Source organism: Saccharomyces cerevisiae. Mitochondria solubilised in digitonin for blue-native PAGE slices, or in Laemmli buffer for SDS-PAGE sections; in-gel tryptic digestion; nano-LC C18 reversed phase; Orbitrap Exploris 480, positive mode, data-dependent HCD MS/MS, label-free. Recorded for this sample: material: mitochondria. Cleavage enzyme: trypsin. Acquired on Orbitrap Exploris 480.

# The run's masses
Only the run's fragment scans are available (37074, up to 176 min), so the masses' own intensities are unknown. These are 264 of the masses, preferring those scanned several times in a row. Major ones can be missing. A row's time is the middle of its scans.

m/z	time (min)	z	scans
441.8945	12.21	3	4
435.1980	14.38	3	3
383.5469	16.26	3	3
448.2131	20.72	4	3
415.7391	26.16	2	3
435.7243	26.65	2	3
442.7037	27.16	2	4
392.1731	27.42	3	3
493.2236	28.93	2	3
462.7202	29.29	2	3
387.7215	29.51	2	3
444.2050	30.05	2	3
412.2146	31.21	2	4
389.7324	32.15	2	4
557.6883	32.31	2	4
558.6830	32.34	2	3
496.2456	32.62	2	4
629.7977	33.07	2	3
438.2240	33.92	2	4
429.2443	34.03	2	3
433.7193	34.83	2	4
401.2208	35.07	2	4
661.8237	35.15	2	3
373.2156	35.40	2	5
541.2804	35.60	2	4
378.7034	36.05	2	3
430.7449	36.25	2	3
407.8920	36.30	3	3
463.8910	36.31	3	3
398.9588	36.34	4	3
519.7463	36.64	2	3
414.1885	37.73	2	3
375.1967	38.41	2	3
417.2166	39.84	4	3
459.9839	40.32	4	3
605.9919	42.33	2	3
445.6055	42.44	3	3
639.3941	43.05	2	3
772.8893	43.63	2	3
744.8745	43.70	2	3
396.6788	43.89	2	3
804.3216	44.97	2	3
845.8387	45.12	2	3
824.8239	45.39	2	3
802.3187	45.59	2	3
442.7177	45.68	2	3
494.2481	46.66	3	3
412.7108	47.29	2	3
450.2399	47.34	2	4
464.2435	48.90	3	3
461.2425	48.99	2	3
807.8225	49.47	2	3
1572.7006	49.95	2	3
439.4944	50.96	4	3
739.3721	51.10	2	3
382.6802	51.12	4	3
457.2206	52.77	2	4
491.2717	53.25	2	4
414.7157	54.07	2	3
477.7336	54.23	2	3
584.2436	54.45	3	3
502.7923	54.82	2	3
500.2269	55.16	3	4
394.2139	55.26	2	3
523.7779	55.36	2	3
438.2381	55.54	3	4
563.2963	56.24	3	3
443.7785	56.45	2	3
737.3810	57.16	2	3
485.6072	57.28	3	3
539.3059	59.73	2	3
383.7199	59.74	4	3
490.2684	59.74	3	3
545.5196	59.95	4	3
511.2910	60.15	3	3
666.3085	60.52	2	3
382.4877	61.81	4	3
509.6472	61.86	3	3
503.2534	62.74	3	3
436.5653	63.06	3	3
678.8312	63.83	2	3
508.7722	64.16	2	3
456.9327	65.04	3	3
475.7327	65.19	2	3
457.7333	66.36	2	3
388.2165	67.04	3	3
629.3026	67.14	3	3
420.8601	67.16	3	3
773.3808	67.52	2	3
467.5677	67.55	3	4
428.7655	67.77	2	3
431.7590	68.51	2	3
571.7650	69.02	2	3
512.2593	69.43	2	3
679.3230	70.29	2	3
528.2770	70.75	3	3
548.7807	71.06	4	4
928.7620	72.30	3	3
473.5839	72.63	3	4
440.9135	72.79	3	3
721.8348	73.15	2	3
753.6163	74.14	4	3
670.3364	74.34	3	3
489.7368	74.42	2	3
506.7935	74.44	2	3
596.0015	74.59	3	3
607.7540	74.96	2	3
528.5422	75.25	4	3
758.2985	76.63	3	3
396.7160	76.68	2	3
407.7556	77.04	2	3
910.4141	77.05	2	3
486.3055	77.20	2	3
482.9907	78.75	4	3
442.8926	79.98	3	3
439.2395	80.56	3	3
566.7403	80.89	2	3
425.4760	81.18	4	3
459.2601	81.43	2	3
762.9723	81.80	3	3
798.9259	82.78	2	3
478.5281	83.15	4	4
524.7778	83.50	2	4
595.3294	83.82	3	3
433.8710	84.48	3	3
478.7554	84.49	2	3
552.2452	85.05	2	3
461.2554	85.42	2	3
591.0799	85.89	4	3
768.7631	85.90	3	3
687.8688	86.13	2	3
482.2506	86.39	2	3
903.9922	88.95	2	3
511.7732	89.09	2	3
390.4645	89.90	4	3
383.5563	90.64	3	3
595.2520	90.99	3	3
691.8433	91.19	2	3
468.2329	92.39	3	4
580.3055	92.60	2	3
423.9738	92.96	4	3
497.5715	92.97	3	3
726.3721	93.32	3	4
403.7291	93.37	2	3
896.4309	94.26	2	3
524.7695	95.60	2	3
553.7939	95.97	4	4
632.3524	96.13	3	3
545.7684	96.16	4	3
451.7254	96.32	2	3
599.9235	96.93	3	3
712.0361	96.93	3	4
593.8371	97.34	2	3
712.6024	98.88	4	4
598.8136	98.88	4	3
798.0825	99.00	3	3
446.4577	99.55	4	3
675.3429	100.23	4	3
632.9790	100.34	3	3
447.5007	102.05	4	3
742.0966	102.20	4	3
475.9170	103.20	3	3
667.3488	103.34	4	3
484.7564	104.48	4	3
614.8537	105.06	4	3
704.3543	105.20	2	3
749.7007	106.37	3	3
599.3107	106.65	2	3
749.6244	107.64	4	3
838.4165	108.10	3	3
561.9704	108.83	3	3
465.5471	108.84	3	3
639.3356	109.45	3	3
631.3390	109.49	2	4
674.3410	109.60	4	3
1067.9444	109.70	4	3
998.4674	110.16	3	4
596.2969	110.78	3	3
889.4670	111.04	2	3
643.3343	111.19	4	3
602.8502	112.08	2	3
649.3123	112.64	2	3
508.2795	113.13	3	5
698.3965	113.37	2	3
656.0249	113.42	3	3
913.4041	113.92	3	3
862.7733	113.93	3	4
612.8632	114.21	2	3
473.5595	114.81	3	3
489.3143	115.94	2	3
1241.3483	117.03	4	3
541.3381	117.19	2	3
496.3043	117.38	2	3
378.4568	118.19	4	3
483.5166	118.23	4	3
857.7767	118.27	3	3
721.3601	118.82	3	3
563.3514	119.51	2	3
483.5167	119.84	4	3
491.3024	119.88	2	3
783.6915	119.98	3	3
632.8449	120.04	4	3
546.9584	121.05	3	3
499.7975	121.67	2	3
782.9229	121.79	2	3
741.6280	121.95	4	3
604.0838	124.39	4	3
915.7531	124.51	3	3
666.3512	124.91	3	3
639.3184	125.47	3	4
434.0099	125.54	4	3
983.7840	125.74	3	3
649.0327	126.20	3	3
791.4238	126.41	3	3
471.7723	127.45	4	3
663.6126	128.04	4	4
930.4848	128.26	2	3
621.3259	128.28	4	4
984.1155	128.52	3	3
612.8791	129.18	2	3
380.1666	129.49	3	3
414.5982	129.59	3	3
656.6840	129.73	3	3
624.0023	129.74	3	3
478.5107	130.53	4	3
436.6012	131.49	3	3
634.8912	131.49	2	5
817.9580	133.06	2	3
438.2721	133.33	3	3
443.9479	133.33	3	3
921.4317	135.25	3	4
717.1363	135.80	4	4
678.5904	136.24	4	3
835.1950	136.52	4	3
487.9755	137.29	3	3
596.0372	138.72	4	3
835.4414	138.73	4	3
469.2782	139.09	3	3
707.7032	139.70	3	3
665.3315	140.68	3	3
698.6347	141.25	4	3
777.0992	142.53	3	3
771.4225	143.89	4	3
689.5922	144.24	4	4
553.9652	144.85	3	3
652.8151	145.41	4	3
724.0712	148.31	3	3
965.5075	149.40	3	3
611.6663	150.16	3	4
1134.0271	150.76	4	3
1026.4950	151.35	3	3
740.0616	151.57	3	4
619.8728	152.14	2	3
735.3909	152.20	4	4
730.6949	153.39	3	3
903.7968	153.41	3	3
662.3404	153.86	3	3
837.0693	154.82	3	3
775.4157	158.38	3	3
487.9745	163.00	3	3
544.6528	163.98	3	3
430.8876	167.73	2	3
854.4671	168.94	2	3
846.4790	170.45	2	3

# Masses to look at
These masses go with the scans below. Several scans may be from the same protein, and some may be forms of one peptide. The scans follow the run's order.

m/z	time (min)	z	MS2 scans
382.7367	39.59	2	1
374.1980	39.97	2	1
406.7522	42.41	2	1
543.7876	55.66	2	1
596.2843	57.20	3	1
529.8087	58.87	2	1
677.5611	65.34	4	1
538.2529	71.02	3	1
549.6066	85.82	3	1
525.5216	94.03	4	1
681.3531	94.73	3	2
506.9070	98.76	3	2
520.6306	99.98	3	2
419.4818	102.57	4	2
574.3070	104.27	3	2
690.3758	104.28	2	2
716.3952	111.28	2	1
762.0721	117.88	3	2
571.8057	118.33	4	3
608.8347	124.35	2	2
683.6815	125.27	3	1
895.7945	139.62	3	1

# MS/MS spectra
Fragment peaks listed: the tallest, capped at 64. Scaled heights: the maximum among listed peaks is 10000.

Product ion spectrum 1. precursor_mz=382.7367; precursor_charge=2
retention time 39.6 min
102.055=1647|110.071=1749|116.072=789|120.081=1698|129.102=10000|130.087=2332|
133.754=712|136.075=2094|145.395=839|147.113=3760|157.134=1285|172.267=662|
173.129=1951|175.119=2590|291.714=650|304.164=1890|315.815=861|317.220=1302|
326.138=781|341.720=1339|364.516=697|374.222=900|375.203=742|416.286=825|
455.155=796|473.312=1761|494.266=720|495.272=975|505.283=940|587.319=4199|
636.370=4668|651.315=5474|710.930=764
Annotated peaks:
m/z 129.102: y1-H2O+
m/z 130.087: y1-NH3+
m/z 136.075: immonium Y
m/z 147.113: y1+
m/z 317.220: y3+
m/z 374.222: precursor-NH3++
m/z 416.286: y4+
m/z 473.312: y5+
m/z 505.283: b5+
m/z 636.370: y6+
Call: KYGVGIK
P(correct): 99%
Alternative assignments: -
Source protein: Isocitrate dehydrogenase [NADP], mitochondrial (IDP1, P21954)

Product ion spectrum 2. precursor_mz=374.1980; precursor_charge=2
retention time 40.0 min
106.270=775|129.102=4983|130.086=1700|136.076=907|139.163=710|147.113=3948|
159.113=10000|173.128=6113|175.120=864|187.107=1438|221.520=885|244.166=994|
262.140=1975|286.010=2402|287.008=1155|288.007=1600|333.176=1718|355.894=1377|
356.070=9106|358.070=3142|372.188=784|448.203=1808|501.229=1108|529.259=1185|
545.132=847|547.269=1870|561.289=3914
Annotated peaks:
m/z 129.102: y1-H2O+
m/z 130.086: y1-NH3+
m/z 147.113: y1+
m/z 159.113: a2+
m/z 187.107: b2+
m/z 262.140: y2+
m/z 333.176: y3+
m/z 448.203: y4+
m/z 561.289: y5+
Call: SVLDADK
P(correct): 99%
Alternative assignments: -
Source protein: D-lactate dehydrogenase [cytochrome] 1, mitochondrial (DLD1, P32891)

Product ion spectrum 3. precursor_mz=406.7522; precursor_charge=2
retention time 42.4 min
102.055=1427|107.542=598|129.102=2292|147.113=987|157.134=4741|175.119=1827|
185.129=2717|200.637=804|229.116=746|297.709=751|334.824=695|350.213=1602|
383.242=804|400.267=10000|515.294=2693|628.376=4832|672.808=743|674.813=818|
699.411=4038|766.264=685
Annotated peaks:
m/z 157.134: a2+
m/z 175.119: y1+
m/z 185.129: b2+
m/z 229.116: ID internal
m/z 350.213: y6++
m/z 383.242: y3-NH3+
m/z 400.267: y3+
m/z 515.294: y4+
m/z 628.376: y5+
m/z 699.411: y6+
Call: LAIDPKR
P(correct): 99%
Alternative assignments: -
Source protein: D-lactate dehydrogenase [cytochrome] 1, mitochondrial (DLD1, P32891)

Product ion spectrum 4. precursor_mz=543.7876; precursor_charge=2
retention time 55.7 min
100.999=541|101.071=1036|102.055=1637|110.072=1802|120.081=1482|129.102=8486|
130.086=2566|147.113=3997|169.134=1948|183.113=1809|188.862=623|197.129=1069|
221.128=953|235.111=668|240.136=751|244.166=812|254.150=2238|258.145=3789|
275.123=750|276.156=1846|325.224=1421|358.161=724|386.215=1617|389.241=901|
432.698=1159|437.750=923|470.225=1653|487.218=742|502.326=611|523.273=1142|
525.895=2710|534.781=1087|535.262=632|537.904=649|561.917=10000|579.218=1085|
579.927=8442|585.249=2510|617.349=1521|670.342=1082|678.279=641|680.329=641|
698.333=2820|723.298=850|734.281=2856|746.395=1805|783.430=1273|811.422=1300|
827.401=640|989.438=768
Annotated peaks:
m/z 102.055: immonium E
m/z 129.102: y1-H2O+
m/z 130.086: y1-NH3+
m/z 147.113: y1+
m/z 258.145: y2-H2O+
m/z 276.156: y2+
m/z 358.161: EDL internal
m/z 389.241: y3+
m/z 437.750: y7++
m/z 470.225: b4+
m/z 502.326: y4+
m/z 534.781: precursor-H2O++
m/z 585.249: b5+
m/z 617.349: y5+
m/z 670.342: a6+
m/z 680.329: b6-H2O+
m/z 698.333: b6+
m/z 746.395: y6+
m/z 783.430: a7+
m/z 811.422: b7+
Call: [Glu->pyro-Glu]-ETKEDLIEK
P(correct): 70%
Alternative assignments: -
Source protein: D-lactate dehydrogenase [cytochrome] 1, mitochondrial (DLD1, P32891), if the peptide is right

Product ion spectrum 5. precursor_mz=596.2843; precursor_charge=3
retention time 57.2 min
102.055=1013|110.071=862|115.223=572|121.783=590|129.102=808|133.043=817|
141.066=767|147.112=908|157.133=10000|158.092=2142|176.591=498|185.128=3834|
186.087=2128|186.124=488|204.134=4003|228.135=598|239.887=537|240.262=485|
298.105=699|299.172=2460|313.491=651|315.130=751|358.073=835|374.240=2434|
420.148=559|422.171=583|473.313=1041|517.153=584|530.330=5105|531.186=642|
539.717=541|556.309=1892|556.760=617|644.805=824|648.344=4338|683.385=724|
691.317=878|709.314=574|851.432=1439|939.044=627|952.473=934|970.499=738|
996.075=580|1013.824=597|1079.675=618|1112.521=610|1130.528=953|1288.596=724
Annotated peaks:
m/z 102.055: immonium E
m/z 110.071: immonium H
m/z 129.102: y1-H2O+
m/z 133.043: immonium C(cam)
m/z 147.112: y1+
m/z 157.133: a2+
m/z 158.092: NA-CO internal
m/z 185.128: b2+
m/z 186.087: NA internal
m/z 186.124: y2-H2O+
m/z 204.134: y2+
m/z 228.135: LN internal
m/z 299.172: b3+
m/z 315.130: NAE internal
m/z 374.240: y4+
m/z 473.313: y5+
m/z 530.330: y6+
m/z 556.760: y11-H2O++
m/z 644.805: y13++
m/z 683.385: y7+
m/z 709.314: y14++
m/z 851.432: y9-H2O+
m/z 952.473: y10-H2O+
m/z 970.499: y10+
m/z 1112.521: y11-H2O+
m/z 1130.528: y11+
m/z 1288.596: y13+
Call: ALNAEGTC[Carbamidomethyl]TGEH[Oxidation]GVGIGK
P(correct): 90%
Alternative assignments: -
Source protein: D-lactate dehydrogenase [cytochrome] 1, mitochondrial (DLD1, P32891)

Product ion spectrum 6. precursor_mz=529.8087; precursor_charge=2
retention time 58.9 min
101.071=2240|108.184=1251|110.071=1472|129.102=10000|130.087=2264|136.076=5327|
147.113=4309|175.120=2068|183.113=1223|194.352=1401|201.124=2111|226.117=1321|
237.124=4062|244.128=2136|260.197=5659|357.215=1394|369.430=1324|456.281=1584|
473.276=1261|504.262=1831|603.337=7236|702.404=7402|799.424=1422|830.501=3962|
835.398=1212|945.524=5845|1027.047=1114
Annotated peaks:
m/z 129.102: y1-H2O+
m/z 130.087: y1-NH3+
m/z 147.113: y1+
m/z 201.124: a2+
m/z 244.128: DK internal
m/z 260.197: y2+
m/z 357.215: b3+
m/z 456.281: b4+
m/z 504.262: y4+
m/z 603.337: y5+
m/z 702.404: y6+
m/z 799.424: b7+
m/z 830.501: y7+
m/z 945.524: y8+
Call: IDKVVEDLK
P(correct): 99%
Alternative assignments: -
Source protein: D-lactate dehydrogenase [cytochrome] 1, mitochondrial (DLD1, P32891)

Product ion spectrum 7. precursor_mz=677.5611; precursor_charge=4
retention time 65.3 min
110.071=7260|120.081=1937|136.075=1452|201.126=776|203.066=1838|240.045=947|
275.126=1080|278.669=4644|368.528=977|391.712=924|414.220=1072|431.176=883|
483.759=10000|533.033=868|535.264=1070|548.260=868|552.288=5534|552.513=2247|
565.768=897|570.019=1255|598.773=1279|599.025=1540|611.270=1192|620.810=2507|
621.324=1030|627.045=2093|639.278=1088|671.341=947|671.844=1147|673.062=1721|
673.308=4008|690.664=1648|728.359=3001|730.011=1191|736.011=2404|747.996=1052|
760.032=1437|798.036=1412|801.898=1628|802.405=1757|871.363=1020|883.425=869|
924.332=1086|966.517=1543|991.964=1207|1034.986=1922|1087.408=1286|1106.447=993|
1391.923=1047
Annotated peaks:
m/z 110.071: immonium H
m/z 120.081: immonium F
m/z 136.075: immonium Y
m/z 203.066: b2+
m/z 275.126: HH internal
m/z 278.669: y4++
m/z 368.528: y9+++
m/z 391.712: y6++
m/z 414.220: y10+++
m/z 431.176: b4+
m/z 483.759: y8++
m/z 552.288: y9++
m/z 598.773: y20++++
m/z 599.025: y20++++ isotope
m/z 620.810: y10++
m/z 627.045: y21++++
m/z 639.278: b6+
m/z 671.341: y11++
m/z 671.844: y11++ isotope
m/z 673.062: precursor-H2O++++
m/z 673.308: precursor-NH3++++
m/z 728.359: y12++
m/z 736.011: y18+++
m/z 798.036: y20+++
m/z 801.898: y13++
m/z 802.405: y13++ isotope
m/z 871.363: b15++
m/z 883.425: y14++
m/z 966.517: y8+
m/z 1034.986: y17++
Call: SDLDAHSDTYFNTHHPSPEQRPR
P(correct): 99%
Alternative assignments: -
Source protein: D-lactate dehydrogenase [cytochrome] 1, mitochondrial (DLD1, P32891)

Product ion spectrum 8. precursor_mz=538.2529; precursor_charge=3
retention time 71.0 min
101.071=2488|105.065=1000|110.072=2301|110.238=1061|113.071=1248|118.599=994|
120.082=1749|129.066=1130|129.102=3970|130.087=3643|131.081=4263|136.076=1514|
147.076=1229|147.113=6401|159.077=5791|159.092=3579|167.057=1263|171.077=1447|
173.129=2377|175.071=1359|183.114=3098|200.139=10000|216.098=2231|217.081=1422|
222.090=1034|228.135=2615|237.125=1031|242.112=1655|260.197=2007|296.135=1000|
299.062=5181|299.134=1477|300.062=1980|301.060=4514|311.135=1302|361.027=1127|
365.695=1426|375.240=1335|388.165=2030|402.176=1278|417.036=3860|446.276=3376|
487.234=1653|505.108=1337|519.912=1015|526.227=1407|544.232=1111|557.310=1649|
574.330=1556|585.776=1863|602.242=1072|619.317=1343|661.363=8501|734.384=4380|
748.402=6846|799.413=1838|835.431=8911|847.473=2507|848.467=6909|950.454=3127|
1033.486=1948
Annotated peaks:
m/z 101.071: immonium Q
m/z 129.102: y1-H2O+
m/z 130.087: y1-NH3+
m/z 131.081: a2+
m/z 147.076: SS-CO internal
m/z 147.113: y1+
m/z 159.077: b2+
m/z 159.092: immonium W
m/z 175.071: SS internal
m/z 216.098: SQ internal
m/z 217.081: TD internal
m/z 242.112: b3-H2O+
m/z 260.197: y2+
m/z 299.134: b4-H2O+
m/z 365.695: y6-H2O++
m/z 402.176: SQW internal
m/z 446.276: y3+
m/z 544.232: b7-H2O+
m/z 557.310: y4-NH3+
m/z 574.330: y4+
m/z 661.363: y5+
m/z 748.402: y6+
m/z 835.431: y7+
m/z 950.454: y8+
m/z 1033.486: y9-H2O+
Call: ASTGTGSTDSSSQWLK
P(correct): 99%
Alternative assignments: -
Source protein: D-lactate dehydrogenase [cytochrome] 1, mitochondrial (DLD1, P32891)

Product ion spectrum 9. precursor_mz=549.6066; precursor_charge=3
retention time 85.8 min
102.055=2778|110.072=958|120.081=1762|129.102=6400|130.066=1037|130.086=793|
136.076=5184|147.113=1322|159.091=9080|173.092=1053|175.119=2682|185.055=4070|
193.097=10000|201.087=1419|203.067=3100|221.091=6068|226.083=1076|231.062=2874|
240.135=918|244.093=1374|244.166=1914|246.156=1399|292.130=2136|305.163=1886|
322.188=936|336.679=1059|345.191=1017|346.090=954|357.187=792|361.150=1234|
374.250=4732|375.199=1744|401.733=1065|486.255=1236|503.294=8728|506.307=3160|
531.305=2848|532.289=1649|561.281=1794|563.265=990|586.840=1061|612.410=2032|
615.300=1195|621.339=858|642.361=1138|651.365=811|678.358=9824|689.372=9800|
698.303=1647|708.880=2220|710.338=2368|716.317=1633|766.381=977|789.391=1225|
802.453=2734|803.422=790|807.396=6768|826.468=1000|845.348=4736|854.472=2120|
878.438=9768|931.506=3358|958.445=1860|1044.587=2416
Annotated peaks:
m/z 102.055: immonium E
m/z 129.102: y1-H2O+
m/z 130.086: y1-NH3+
m/z 147.113: y1+
m/z 159.091: immonium W
m/z 203.067: a2+
m/z 231.062: b2+
m/z 336.679: y5-NH3++
m/z 345.191: y5++
m/z 346.090: b3+
m/z 357.187: EAR internal
m/z 374.250: y3+
m/z 401.733: y6++
m/z 486.255: DEKL internal
m/z 503.294: y4+
m/z 586.840: y9++
m/z 642.361: y10-H2O++
m/z 651.365: y10++
m/z 689.372: y5+
m/z 698.303: b6-H2O+
m/z 708.880: y11++
m/z 716.317: b6+
m/z 766.381: y12++
m/z 802.453: y6+
m/z 845.348: b7+
m/z 931.506: y7+
m/z 958.445: b8+
m/z 1044.587: y8+
Call: DDDEKLELWEARK
P(correct): 99%
Alternative assignments: -
Source protein: D-lactate dehydrogenase [cytochrome] 1, mitochondrial (DLD1, P32891)

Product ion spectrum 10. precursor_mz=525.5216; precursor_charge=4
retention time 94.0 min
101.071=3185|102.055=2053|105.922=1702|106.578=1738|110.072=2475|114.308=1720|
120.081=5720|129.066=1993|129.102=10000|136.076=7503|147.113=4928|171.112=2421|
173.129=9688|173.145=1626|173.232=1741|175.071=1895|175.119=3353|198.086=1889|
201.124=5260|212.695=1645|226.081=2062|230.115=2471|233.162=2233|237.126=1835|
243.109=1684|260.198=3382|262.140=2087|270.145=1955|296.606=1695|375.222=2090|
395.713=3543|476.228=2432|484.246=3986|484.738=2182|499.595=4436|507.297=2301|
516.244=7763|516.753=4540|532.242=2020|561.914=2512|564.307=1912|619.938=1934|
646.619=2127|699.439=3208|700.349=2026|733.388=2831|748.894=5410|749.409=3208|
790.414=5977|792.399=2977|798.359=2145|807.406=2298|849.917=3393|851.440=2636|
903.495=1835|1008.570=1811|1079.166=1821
Annotated peaks:
m/z 110.072: immonium H
m/z 129.102: y1-H2O+
m/z 136.076: immonium Y
m/z 147.113: y1+
m/z 173.129: a2+
m/z 201.124: b2+
m/z 262.140: y2+
m/z 270.145: b3-H2O+
m/z 375.222: y3+
m/z 499.595: y12+++
m/z 699.439: y6+
m/z 700.349: b7+
m/z 748.894: y12++
m/z 792.399: y13++
m/z 849.917: y14++
Call: LSSLDSPDYLH[Carbamidomethyl]DPVKIDK
P(correct): 55%
Alternative assignments: LSSLDSPDYLHD[Carbamidomethyl]PVKIDK, probability 5%; LSSLDSPD[Carbamidomethyl]YLHDPVKIDK, probability 5%; LSSLDSPDYLHDPVK[Carbamidomethyl]IDK, probability 5%
Source protein: D-lactate dehydrogenase [cytochrome] 1, mitochondrial (DLD1, P32891), if the peptide is right

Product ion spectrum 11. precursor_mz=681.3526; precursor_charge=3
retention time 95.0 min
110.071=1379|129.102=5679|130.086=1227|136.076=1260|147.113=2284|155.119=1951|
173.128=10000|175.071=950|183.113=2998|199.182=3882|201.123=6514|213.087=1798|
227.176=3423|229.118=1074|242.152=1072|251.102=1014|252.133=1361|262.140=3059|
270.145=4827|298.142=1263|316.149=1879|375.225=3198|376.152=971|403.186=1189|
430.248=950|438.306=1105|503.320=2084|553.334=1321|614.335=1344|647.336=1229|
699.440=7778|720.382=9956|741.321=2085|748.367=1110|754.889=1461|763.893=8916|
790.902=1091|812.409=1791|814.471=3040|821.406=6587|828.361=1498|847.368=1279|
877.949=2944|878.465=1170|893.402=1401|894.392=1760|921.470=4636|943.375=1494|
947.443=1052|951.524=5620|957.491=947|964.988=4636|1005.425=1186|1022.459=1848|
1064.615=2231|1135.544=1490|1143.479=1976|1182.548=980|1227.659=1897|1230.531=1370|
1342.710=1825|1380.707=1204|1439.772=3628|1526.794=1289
Annotated peaks:
m/z 110.071: immonium H
m/z 129.102: y1-H2O+
m/z 130.086: y1-NH3+
m/z 136.076: immonium Y
m/z 147.113: y1+
m/z 173.128: a2+
m/z 175.071: SS internal
m/z 183.113: b2-H2O+
m/z 201.123: b2+
m/z 213.087: PD internal
m/z 229.118: LD internal
m/z 262.140: y2+
m/z 270.145: b3-H2O+
m/z 298.142: SLD-H2O internal
m/z 316.149: SLD internal
m/z 375.225: y3+
m/z 376.152: PDY internal
m/z 403.186: SSLD internal
m/z 438.306: PVKI internal
m/z 503.320: y4+
m/z 553.334: PVKID internal
m/z 614.335: y10++
m/z 699.440: y6+
m/z 720.382: y12++
m/z 741.321: PDYLHD internal
m/z 754.889: y13-H2O++
m/z 763.893: y13++
m/z 812.409: y14-H2O++
m/z 814.471: y7+
m/z 821.406: y14++
m/z 877.949: y15++
m/z 921.470: y16++
m/z 951.524: y8+
m/z 964.988: y17++
m/z 1064.615: y9+
m/z 1227.659: y10+
m/z 1342.710: y11+
m/z 1439.772: y12+
m/z 1526.794: y13+
Call: LSSLDSPDYLHDPVKIDK
P(correct): 99%
Alternative assignments: -
Source protein: D-lactate dehydrogenase [cytochrome] 1, mitochondrial (DLD1, P32891)

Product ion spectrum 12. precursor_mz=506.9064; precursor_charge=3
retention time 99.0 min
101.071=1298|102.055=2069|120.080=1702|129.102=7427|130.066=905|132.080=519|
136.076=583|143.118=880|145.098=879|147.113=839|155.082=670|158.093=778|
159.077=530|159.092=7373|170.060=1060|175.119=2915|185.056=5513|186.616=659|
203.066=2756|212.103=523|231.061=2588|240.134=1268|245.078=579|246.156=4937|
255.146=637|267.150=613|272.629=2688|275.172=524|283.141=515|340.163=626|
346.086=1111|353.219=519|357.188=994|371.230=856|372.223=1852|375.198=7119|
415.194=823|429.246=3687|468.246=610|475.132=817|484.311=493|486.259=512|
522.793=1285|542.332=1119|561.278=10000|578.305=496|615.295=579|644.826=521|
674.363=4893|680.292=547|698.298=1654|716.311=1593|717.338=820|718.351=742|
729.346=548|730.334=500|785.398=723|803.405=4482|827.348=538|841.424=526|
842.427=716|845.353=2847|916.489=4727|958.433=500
Relative to scan 9, this peptide measures about 128.10 Da lighter. The peaks in common include that scan's b2+, b3+, b6+, b7+ and b8+. Moved by the same mass: scan 9's y3+ to 246.156 (y2+ here), y4+ to 375.198 (y3+ here), y5+ to 561.278 (y4+ here), y6+ to 674.363 (y5+ here), y7+ to 803.405 (y6+ here).
Annotated peaks:
m/z 102.055: immonium E
m/z 158.093: y1-NH3+
m/z 159.092: immonium W
m/z 175.119: y1+
m/z 203.066: a2+
m/z 231.061: b2+
m/z 245.078: DE internal
m/z 246.156: y2+
m/z 272.629: y4-NH3++
m/z 346.086: b3+
m/z 353.219: EKL-H2O internal
m/z 357.188: y3-H2O+
m/z 371.230: EKL internal
m/z 375.198: y3+
m/z 475.132: b4+
m/z 484.311: KLEL internal
m/z 486.259: DEKL internal
m/z 522.793: y8++
m/z 561.278: y4+
m/z 644.826: y10++
m/z 674.363: y5+
m/z 698.298: b6-H2O+
m/z 716.311: b6+
m/z 785.398: y6-H2O+
m/z 803.405: y6+
m/z 827.348: b7-H2O+
m/z 845.353: b7+
m/z 916.489: y7+
m/z 958.433: b8+
Call: DDDEKLELWEAR
P(correct): 99%
Alternative assignments: -
Source protein: D-lactate dehydrogenase [cytochrome] 1, mitochondrial (DLD1, P32891)

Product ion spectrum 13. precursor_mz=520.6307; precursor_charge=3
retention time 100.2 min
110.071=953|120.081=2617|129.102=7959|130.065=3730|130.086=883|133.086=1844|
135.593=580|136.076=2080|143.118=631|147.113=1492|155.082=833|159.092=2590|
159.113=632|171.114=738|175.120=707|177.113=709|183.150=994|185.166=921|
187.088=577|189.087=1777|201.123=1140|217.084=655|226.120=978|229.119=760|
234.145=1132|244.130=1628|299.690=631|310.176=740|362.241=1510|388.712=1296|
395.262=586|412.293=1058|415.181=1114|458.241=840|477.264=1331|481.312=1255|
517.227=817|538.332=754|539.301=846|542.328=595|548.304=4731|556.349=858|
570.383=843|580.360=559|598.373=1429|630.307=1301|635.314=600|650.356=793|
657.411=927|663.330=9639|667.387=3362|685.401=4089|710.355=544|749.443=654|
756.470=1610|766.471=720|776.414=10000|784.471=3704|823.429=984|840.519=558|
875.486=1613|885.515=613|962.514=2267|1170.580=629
Annotated peaks:
m/z 129.102: y1-H2O+
m/z 130.086: y1-NH3+
m/z 143.118: VA-CO internal
m/z 147.113: y1+
m/z 159.092: immonium W
m/z 171.114: VA internal
m/z 201.123: LD-CO internal
m/z 229.119: LD internal
m/z 234.145: y2+
m/z 244.130: DK internal
m/z 299.690: b5++
m/z 362.241: y3+
m/z 388.712: y7++
m/z 395.262: b4-NH3+
m/z 412.293: b4+
m/z 415.181: LDAD internal
m/z 458.241: ALWS internal
m/z 477.264: y4+
m/z 548.304: y5+
m/z 580.360: b5-H2O+
m/z 598.373: b5+
m/z 657.411: a6+
m/z 663.330: y6+
m/z 667.387: b6-H2O+
m/z 685.401: b6+
m/z 766.471: b7-H2O+
m/z 776.414: y7+
m/z 784.471: b7+
m/z 875.486: y8+
m/z 962.514: y9+
Call: KVALWSVLDADKSK
P(correct): 99%
Alternative assignments: -
Source protein: D-lactate dehydrogenase [cytochrome] 1, mitochondrial (DLD1, P32891)

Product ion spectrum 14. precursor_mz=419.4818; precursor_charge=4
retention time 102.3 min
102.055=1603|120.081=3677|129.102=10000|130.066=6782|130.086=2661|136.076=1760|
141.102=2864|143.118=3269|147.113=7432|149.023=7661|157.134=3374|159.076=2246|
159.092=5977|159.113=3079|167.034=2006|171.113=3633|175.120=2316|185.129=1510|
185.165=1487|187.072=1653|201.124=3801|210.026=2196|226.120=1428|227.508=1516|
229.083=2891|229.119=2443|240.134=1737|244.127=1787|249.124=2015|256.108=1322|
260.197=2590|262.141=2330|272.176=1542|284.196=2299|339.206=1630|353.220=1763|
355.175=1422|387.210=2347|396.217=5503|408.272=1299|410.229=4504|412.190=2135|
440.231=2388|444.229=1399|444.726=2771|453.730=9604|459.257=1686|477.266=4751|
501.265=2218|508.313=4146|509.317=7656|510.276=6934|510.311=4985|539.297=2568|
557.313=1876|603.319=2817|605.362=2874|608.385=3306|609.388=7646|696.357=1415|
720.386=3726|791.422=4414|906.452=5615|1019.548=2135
Annotated peaks:
m/z 129.102: y1-H2O+
m/z 130.086: y1-NH3+
m/z 143.118: a2+
m/z 147.113: y1+
m/z 157.134: AL-CO internal
m/z 159.076: DA-CO internal
m/z 159.092: immonium W
m/z 171.113: b2+
m/z 185.129: AL internal
m/z 187.072: DA internal
m/z 201.124: LD-CO internal
m/z 229.119: LD internal
m/z 244.127: y2-H2O+
m/z 262.141: y2+
m/z 284.196: b3+
m/z 387.210: y7-H2O++
m/z 396.217: y7++
m/z 444.726: y8-H2O++
m/z 453.730: y8++
m/z 459.257: y4-H2O+
m/z 477.266: y4+
m/z 501.265: y9-H2O++
m/z 510.276: y9++
m/z 539.297: b5-H2O+
m/z 557.313: b5+
m/z 603.319: y11++
m/z 605.362: y5+
m/z 696.357: y12++
m/z 720.386: y6+
m/z 791.422: y7+
m/z 906.452: y8+
m/z 1019.548: y9+
Call: VALWSVLDADKSKDK
P(correct): 99%
Alternative assignments: -
Source protein: D-lactate dehydrogenase [cytochrome] 1, mitochondrial (DLD1, P32891)

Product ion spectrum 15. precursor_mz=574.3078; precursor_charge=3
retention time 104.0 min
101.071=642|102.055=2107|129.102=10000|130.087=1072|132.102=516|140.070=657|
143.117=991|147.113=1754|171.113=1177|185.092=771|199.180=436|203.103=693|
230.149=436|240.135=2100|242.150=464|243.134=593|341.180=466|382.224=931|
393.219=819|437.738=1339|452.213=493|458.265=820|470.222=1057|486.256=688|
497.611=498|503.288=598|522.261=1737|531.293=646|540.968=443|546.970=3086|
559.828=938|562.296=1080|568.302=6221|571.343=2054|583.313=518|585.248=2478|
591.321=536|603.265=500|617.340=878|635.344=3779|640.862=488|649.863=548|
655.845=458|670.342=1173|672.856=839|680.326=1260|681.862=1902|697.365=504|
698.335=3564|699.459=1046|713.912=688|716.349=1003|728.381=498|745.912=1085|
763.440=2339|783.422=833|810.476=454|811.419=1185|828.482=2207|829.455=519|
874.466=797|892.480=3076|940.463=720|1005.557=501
Annotated peaks:
m/z 102.055: a1+
m/z 129.102: y1-H2O+
m/z 130.087: y1-NH3+
m/z 147.113: y1+
m/z 203.103: a2+
m/z 230.149: TK internal
m/z 243.134: IE internal
m/z 341.180: b3-H2O+
m/z 382.224: y6++
m/z 393.219: y3+
m/z 437.738: y7-H2O++
m/z 458.265: y4-CH4SO+
m/z 470.222: b4-H2O+
m/z 486.256: KEDL internal
m/z 497.611: y12+++
m/z 503.288: y8++
m/z 522.261: y4+
m/z 531.293: y13+++
m/z 559.828: y9++
m/z 568.302: precursor-H2O+++
m/z 571.343: y5-CH4SO+
m/z 585.248: b5-H2O+
m/z 591.321: b10-H2O++
m/z 603.265: b5+
m/z 617.340: y10++
m/z 635.344: y5+
m/z 649.863: y11-CH4SO++
m/z 655.845: b11-H2O++
m/z 672.856: y11-H2O++
m/z 681.862: y11++
m/z 698.335: b6-H2O+
m/z 713.912: y12-CH4SO++
m/z 716.349: b6+
m/z 745.912: y12++
m/z 763.440: y6+
m/z 811.419: b7-H2O+
m/z 828.482: y7-CH4SO+
m/z 874.466: y7-H2O+
m/z 892.480: y7+
m/z 940.463: b8-H2O+
m/z 1005.557: y8+
Call: ETKEDLIEKLEM[Oxidation]VK
P(correct): 99%
Alternative assignments: -
Source protein: D-lactate dehydrogenase [cytochrome] 1, mitochondrial (DLD1, P32891)

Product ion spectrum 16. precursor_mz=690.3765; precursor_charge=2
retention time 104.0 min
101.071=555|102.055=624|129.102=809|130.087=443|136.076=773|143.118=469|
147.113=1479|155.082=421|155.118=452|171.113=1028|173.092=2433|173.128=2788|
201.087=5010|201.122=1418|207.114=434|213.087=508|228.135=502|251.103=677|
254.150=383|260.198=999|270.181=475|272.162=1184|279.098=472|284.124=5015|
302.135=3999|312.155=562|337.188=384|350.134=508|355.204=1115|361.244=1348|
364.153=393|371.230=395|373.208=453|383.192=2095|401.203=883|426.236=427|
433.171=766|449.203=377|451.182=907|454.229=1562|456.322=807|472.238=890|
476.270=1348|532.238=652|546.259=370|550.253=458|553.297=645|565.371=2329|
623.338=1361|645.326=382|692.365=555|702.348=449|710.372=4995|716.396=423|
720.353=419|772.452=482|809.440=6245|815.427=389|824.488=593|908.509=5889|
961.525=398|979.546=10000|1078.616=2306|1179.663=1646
Annotated peaks:
m/z 102.055: immonium E
m/z 129.102: y1-H2O+
m/z 130.087: y1-NH3+
m/z 143.118: VA-CO internal
m/z 147.113: y1+
m/z 171.113: VA internal
m/z 173.092: a2+
m/z 173.128: TV-CO internal
m/z 201.087: b2+
m/z 201.122: TV internal
m/z 254.150: TVA-H2O internal
m/z 260.198: y2+
m/z 270.181: VAV internal
m/z 272.162: TVA internal
m/z 284.124: b3-H2O+
m/z 302.135: b3+
m/z 350.134: SFD internal
m/z 361.244: y3+
m/z 364.153: FDT internal
m/z 371.230: TVAV internal
m/z 373.208: a4+
m/z 383.192: b4-H2O+
m/z 401.203: b4+
m/z 449.203: VSFD internal
m/z 451.182: SFDT internal
m/z 454.229: b5-H2O+
m/z 472.238: b5+
m/z 476.270: y4+
m/z 553.297: b6-H2O+
m/z 623.338: y5+
m/z 692.365: y6-H2O+
m/z 710.372: y6+
m/z 809.440: y7+
m/z 908.509: y8+
m/z 979.546: y9+
m/z 1078.616: y10+
m/z 1179.663: y11+
Call: AETVAVVSFDTIK
P(correct): 99%
Alternative assignments: -
Source protein: D-lactate dehydrogenase [cytochrome] 1, mitochondrial (DLD1, P32891)

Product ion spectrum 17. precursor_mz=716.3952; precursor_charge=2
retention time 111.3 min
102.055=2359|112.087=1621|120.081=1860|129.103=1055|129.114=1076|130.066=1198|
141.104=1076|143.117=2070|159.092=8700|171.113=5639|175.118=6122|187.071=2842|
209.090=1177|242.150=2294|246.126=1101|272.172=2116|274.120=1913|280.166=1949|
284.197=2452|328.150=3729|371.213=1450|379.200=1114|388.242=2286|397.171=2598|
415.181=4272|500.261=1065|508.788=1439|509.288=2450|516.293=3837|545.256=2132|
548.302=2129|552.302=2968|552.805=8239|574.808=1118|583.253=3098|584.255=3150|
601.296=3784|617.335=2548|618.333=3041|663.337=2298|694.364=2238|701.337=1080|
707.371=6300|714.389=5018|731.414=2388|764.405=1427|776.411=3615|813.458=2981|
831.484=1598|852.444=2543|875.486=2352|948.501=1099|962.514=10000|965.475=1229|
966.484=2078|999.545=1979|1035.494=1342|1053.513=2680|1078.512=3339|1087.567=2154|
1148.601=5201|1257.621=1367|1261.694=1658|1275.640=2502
Relative to scan 13, this peptide measures about 128.09 Da lighter. The peaks in common include scan 13's y5+, y6+, y7+, y8+ and y9+. Moved by the same mass: that scan's b4+ to 284.197 (b3+ here).
Annotated peaks:
m/z 129.103: y1-H2O+
m/z 143.117: a2+
m/z 159.092: immonium W
m/z 171.113: b2+
m/z 284.197: b3+
m/z 415.181: LDAD internal
m/z 548.302: y5+
m/z 574.808: y10++
m/z 663.337: y6+
m/z 776.411: y7+
m/z 875.486: y8+
m/z 962.514: y9+
m/z 1148.601: y10+
m/z 1261.694: y11+
Call: VALWSVLDADKSK
P(correct): 99%
Alternative assignments: -
Source protein: D-lactate dehydrogenase [cytochrome] 1, mitochondrial (DLD1, P32891)

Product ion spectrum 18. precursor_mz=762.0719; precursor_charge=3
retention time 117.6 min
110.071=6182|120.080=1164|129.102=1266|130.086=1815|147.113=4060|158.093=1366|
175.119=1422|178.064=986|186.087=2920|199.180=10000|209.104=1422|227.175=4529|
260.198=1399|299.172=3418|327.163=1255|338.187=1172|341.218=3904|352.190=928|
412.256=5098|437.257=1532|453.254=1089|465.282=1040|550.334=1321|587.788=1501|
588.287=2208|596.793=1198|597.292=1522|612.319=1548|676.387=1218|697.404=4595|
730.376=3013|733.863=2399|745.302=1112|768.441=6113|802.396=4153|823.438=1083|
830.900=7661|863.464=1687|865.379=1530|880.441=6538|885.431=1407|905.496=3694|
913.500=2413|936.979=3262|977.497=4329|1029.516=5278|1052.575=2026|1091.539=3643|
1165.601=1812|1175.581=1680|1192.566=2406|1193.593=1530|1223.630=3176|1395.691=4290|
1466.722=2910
Annotated peaks:
m/z 110.071: immonium H
m/z 120.080: immonium F
m/z 158.093: y1-NH3+
m/z 175.119: y1+
m/z 186.087: NA internal
m/z 199.180: a2+
m/z 209.104: HA internal
m/z 227.175: b2+
m/z 299.172: INA internal
m/z 338.187: y2+
m/z 341.218: b3+
m/z 412.256: b4+
m/z 437.257: y3+
m/z 453.254: y7++
m/z 550.334: y4+
m/z 612.319: y10++
m/z 697.404: y5+
m/z 733.863: y13++
m/z 768.441: y6+
m/z 802.396: y14++
m/z 830.900: y15++
m/z 880.441: y16++
m/z 905.496: y7+
m/z 936.979: y17++
m/z 1029.516: y19++
m/z 1052.575: y8+
m/z 1223.630: y10+
m/z 1395.691: y12+
m/z 1466.722: y13+
Call: LINAIVGHAGDGNFHAFIVYR
P(correct): 99%
Alternative assignments: -
Source protein: D-lactate dehydrogenase [cytochrome] 1, mitochondrial (DLD1, P32891)

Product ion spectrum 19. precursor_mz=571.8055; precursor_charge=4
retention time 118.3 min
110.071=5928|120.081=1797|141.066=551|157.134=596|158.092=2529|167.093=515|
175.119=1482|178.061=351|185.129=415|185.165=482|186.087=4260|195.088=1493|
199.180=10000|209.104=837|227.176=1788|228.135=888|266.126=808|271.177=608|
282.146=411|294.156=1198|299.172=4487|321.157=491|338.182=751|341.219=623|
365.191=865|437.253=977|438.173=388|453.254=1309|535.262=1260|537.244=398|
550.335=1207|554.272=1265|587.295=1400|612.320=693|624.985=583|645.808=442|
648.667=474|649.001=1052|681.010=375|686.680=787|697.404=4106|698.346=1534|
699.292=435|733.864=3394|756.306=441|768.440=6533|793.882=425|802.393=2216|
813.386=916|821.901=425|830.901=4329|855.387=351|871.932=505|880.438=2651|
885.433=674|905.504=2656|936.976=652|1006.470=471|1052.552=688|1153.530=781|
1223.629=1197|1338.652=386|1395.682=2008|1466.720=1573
The same neutral mass as scan 18, at another charge. The peaks in common include that scan's y10++, y12+, y13+, y13++, y14++, y15++, y16++ and y17++.
Annotated peaks:
m/z 110.071: immonium H
m/z 120.081: immonium F
m/z 157.134: AI-CO internal
m/z 158.092: y1-NH3+
m/z 167.093: GH-CO internal
m/z 175.119: y1+
m/z 185.129: AI internal
m/z 186.087: NA internal
m/z 195.088: GH internal
m/z 199.180: a2+
m/z 209.104: HA internal
m/z 227.176: b2+
m/z 228.135: IN internal
m/z 266.126: GHA internal
m/z 294.156: VGH internal
m/z 299.172: INA internal
m/z 321.157: y2-NH3+
m/z 338.182: y2+
m/z 341.219: b3+
m/z 365.191: VGHA internal
m/z 437.253: y3+
m/z 453.254: y7++
m/z 535.262: y14+++
m/z 550.335: y4+
m/z 554.272: y15+++
m/z 587.295: y16+++
m/z 612.320: y10++
m/z 624.985: y17+++
m/z 648.667: y18+++
m/z 649.001: y18+++ isotope
m/z 686.680: y19+++
m/z 697.404: y5+
m/z 698.346: y12++
m/z 733.864: y13++
m/z 768.440: y6+
m/z 793.882: y14-NH3++
m/z 802.393: y14++
m/z 821.901: y15-H2O++
m/z 830.901: y15++
m/z 871.932: y16-NH3++
m/z 880.438: y16++
m/z 905.504: y7+
m/z 936.976: y17++
m/z 1223.629: y10+
m/z 1338.652: y11+
m/z 1395.682: y12+
m/z 1466.720: y13+
Call: LINAIVGHAGDGNFHAFIVYR
P(correct): 99%
Alternative assignments: -
Source protein: D-lactate dehydrogenase [cytochrome] 1, mitochondrial (DLD1, P32891)

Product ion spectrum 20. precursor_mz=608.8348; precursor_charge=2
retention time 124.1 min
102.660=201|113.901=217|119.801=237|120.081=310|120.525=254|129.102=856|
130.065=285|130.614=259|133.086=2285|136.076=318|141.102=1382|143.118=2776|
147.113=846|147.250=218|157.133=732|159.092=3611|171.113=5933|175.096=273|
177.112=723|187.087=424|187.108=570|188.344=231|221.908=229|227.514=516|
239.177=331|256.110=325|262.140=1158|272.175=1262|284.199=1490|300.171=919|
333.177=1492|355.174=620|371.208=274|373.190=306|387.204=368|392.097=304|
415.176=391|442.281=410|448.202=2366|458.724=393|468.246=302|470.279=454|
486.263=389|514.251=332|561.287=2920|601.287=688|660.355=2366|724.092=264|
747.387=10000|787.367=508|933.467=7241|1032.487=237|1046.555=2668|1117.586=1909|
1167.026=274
Against scan 17, this peptide measures about 215.12 Da lighter. Shared peaks include that scan's b2+ and b3+. Moved by the same mass: that scan's y5+ to 333.177 (y3+ here), y7+ to 561.287 (y5+ here), y8+ to 660.355 (y6+ here), y9+ to 747.387 (y7+ here), y10+ to 933.467 (y8+ here).
Annotated peaks:
m/z 129.102: y1-H2O+
m/z 143.118: a2+
m/z 147.113: y1+
m/z 159.092: immonium W
m/z 171.113: b2+
m/z 187.108: SV internal
m/z 262.140: y2+
m/z 272.175: LW-CO internal
m/z 284.199: b3+
m/z 300.171: LW internal
m/z 333.177: y3+
m/z 355.174: WSV-H2O internal
m/z 371.208: ALW internal
m/z 373.190: WSV internal
m/z 387.204: LWS internal
m/z 442.281: a4+
m/z 448.202: y4+
m/z 458.724: y8-NH3++
m/z 470.279: b4+
m/z 561.287: y5+
m/z 660.355: y6+
m/z 747.387: y7+
m/z 933.467: y8+
m/z 1046.555: y9+
m/z 1117.586: y10+
Call: VALWSVLDADK
P(correct): 99%
Alternative assignments: -
Source protein: D-lactate dehydrogenase [cytochrome] 1, mitochondrial (DLD1, P32891)

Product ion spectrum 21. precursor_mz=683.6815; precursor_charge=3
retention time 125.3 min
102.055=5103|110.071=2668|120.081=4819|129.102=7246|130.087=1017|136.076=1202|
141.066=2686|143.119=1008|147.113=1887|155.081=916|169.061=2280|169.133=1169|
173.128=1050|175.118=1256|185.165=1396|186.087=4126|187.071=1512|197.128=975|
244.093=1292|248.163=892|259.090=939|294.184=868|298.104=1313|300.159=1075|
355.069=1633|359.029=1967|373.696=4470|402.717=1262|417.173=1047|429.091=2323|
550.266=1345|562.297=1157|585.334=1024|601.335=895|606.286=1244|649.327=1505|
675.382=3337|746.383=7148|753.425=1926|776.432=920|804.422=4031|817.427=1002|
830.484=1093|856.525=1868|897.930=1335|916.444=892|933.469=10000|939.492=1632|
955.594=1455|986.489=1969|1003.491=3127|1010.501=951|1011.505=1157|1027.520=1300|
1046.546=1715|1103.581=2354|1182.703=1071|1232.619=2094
Annotated peaks:
m/z 102.055: immonium E
m/z 136.076: immonium Y
m/z 175.118: y1+
m/z 373.696: y6++
m/z 402.717: b6++
m/z 550.266: y4+
m/z 562.297: b4+
m/z 585.334: y5-CH4SO+
m/z 649.327: y5+
m/z 675.382: b5+
m/z 746.383: y6+
m/z 753.425: y7-CH4SO+
m/z 776.432: a6+
m/z 804.422: b6+
m/z 817.427: y7+
m/z 916.444: b7-NH3+
m/z 933.469: b7+
m/z 939.492: y9-CH4SO+
m/z 1003.491: y9+
m/z 1046.546: b8+
m/z 1103.581: b9+
m/z 1232.619: b10+
Call: REYLLEELGEAPVDLM[Oxidation]R
P(correct): 99%
Alternative assignments: -
Source protein: D-lactate dehydrogenase [cytochrome] 1, mitochondrial (DLD1, P32891)

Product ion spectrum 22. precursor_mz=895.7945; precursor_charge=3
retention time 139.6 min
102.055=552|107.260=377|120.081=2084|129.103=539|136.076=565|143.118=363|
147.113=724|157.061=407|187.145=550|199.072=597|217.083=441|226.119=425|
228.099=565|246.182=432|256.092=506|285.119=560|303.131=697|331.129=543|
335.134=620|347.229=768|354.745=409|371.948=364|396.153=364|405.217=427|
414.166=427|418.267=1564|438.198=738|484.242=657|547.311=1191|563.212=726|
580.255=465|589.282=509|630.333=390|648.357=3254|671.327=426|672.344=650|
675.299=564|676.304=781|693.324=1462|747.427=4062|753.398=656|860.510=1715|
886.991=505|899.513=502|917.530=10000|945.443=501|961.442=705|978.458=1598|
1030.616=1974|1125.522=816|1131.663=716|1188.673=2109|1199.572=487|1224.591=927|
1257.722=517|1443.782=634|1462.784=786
Annotated peaks:
m/z 102.055: immonium E
m/z 120.081: immonium F
m/z 129.103: y1-H2O+
m/z 136.076: immonium Y
m/z 147.113: y1+
m/z 157.061: b2-H2O+
m/z 199.072: SE-H2O internal
m/z 217.083: SE internal
m/z 228.099: b3-H2O+
m/z 246.182: y2+
m/z 285.119: b4-H2O+
m/z 303.131: b4+
m/z 335.134: GYN internal
m/z 347.229: y3+
m/z 418.267: y4+
m/z 547.311: y5+
m/z 563.212: b6-NH3+
m/z 648.357: y6+
m/z 693.324: b7+
m/z 747.427: y7+
m/z 860.510: y8+
m/z 899.513: y9-H2O+
m/z 917.530: y9+
m/z 978.458: b10+
m/z 1030.616: y10+
m/z 1125.522: b11+
m/z 1131.663: y11+
m/z 1224.591: b12+
m/z 1443.782: y15-H2O+
Call: SSAGYNLN[Deamidated]GLFVGSEGTLGIVTEATVK
P(correct): 90%
Alternative assignments: -
Source protein: D-lactate dehydrogenase [cytochrome] 1, mitochondrial (DLD1, P32891)

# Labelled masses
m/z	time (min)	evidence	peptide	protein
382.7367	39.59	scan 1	KYGVGIK	IDP1
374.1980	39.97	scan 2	SVLDADK	DLD1
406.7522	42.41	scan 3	LAIDPKR	DLD1
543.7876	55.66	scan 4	[Glu->pyro-Glu]-ETKEDLIEK (uncertain)	DLD1, if the peptide is right
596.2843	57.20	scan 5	ALNAEGTC[Carbamidomethyl]TGEH[Oxidation]GVGIGK	DLD1
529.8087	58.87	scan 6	IDKVVEDLK	DLD1
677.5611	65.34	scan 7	SDLDAHSDTYFNTHHPSPEQRPR	DLD1
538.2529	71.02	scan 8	ASTGTGSTDSSSQWLK	DLD1
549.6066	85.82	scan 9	DDDEKLELWEARK	DLD1
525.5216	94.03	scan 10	LSSLDSPDYLH[Carbamidomethyl]DPVKIDK (uncertain)	DLD1, if the peptide is right
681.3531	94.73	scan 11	LSSLDSPDYLHDPVKIDK	DLD1
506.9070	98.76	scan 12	DDDEKLELWEAR	DLD1
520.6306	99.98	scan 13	KVALWSVLDADKSK	DLD1
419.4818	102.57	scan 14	VALWSVLDADKSKDK	DLD1
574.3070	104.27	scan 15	ETKEDLIEKLEM[Oxidation]VK	DLD1
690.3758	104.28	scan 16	AETVAVVSFDTIK	DLD1
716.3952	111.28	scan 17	VALWSVLDADKSK	DLD1
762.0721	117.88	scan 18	LINAIVGHAGDGNFHAFIVYR	DLD1
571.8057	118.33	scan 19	LINAIVGHAGDGNFHAFIVYR	DLD1
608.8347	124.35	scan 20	VALWSVLDADK	DLD1
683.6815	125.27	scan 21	REYLLEELGEAPVDLM[Oxidation]R	DLD1
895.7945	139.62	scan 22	SSAGYNLN[Deamidated]GLFVGSEGTLGIVTEATVK	DLD1

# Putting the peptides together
- Scans 2, 3, 5, 6, 7, 8, 9, 11, 12, 13, 14, 15, 16, 17, 18, 19, 20, 21 and 22: 18 peptides of D-lactate dehydrogenase [cytochrome] 1, mitochondrial (DLD1, P32891). These scans cover residues 30-45, 68-81, 92-115, 130-152, 297-323, 330-342, 425-452, 484-504, 523-557 and 561-567 of its 587 residues. Scans 4 and 10 may belong here too.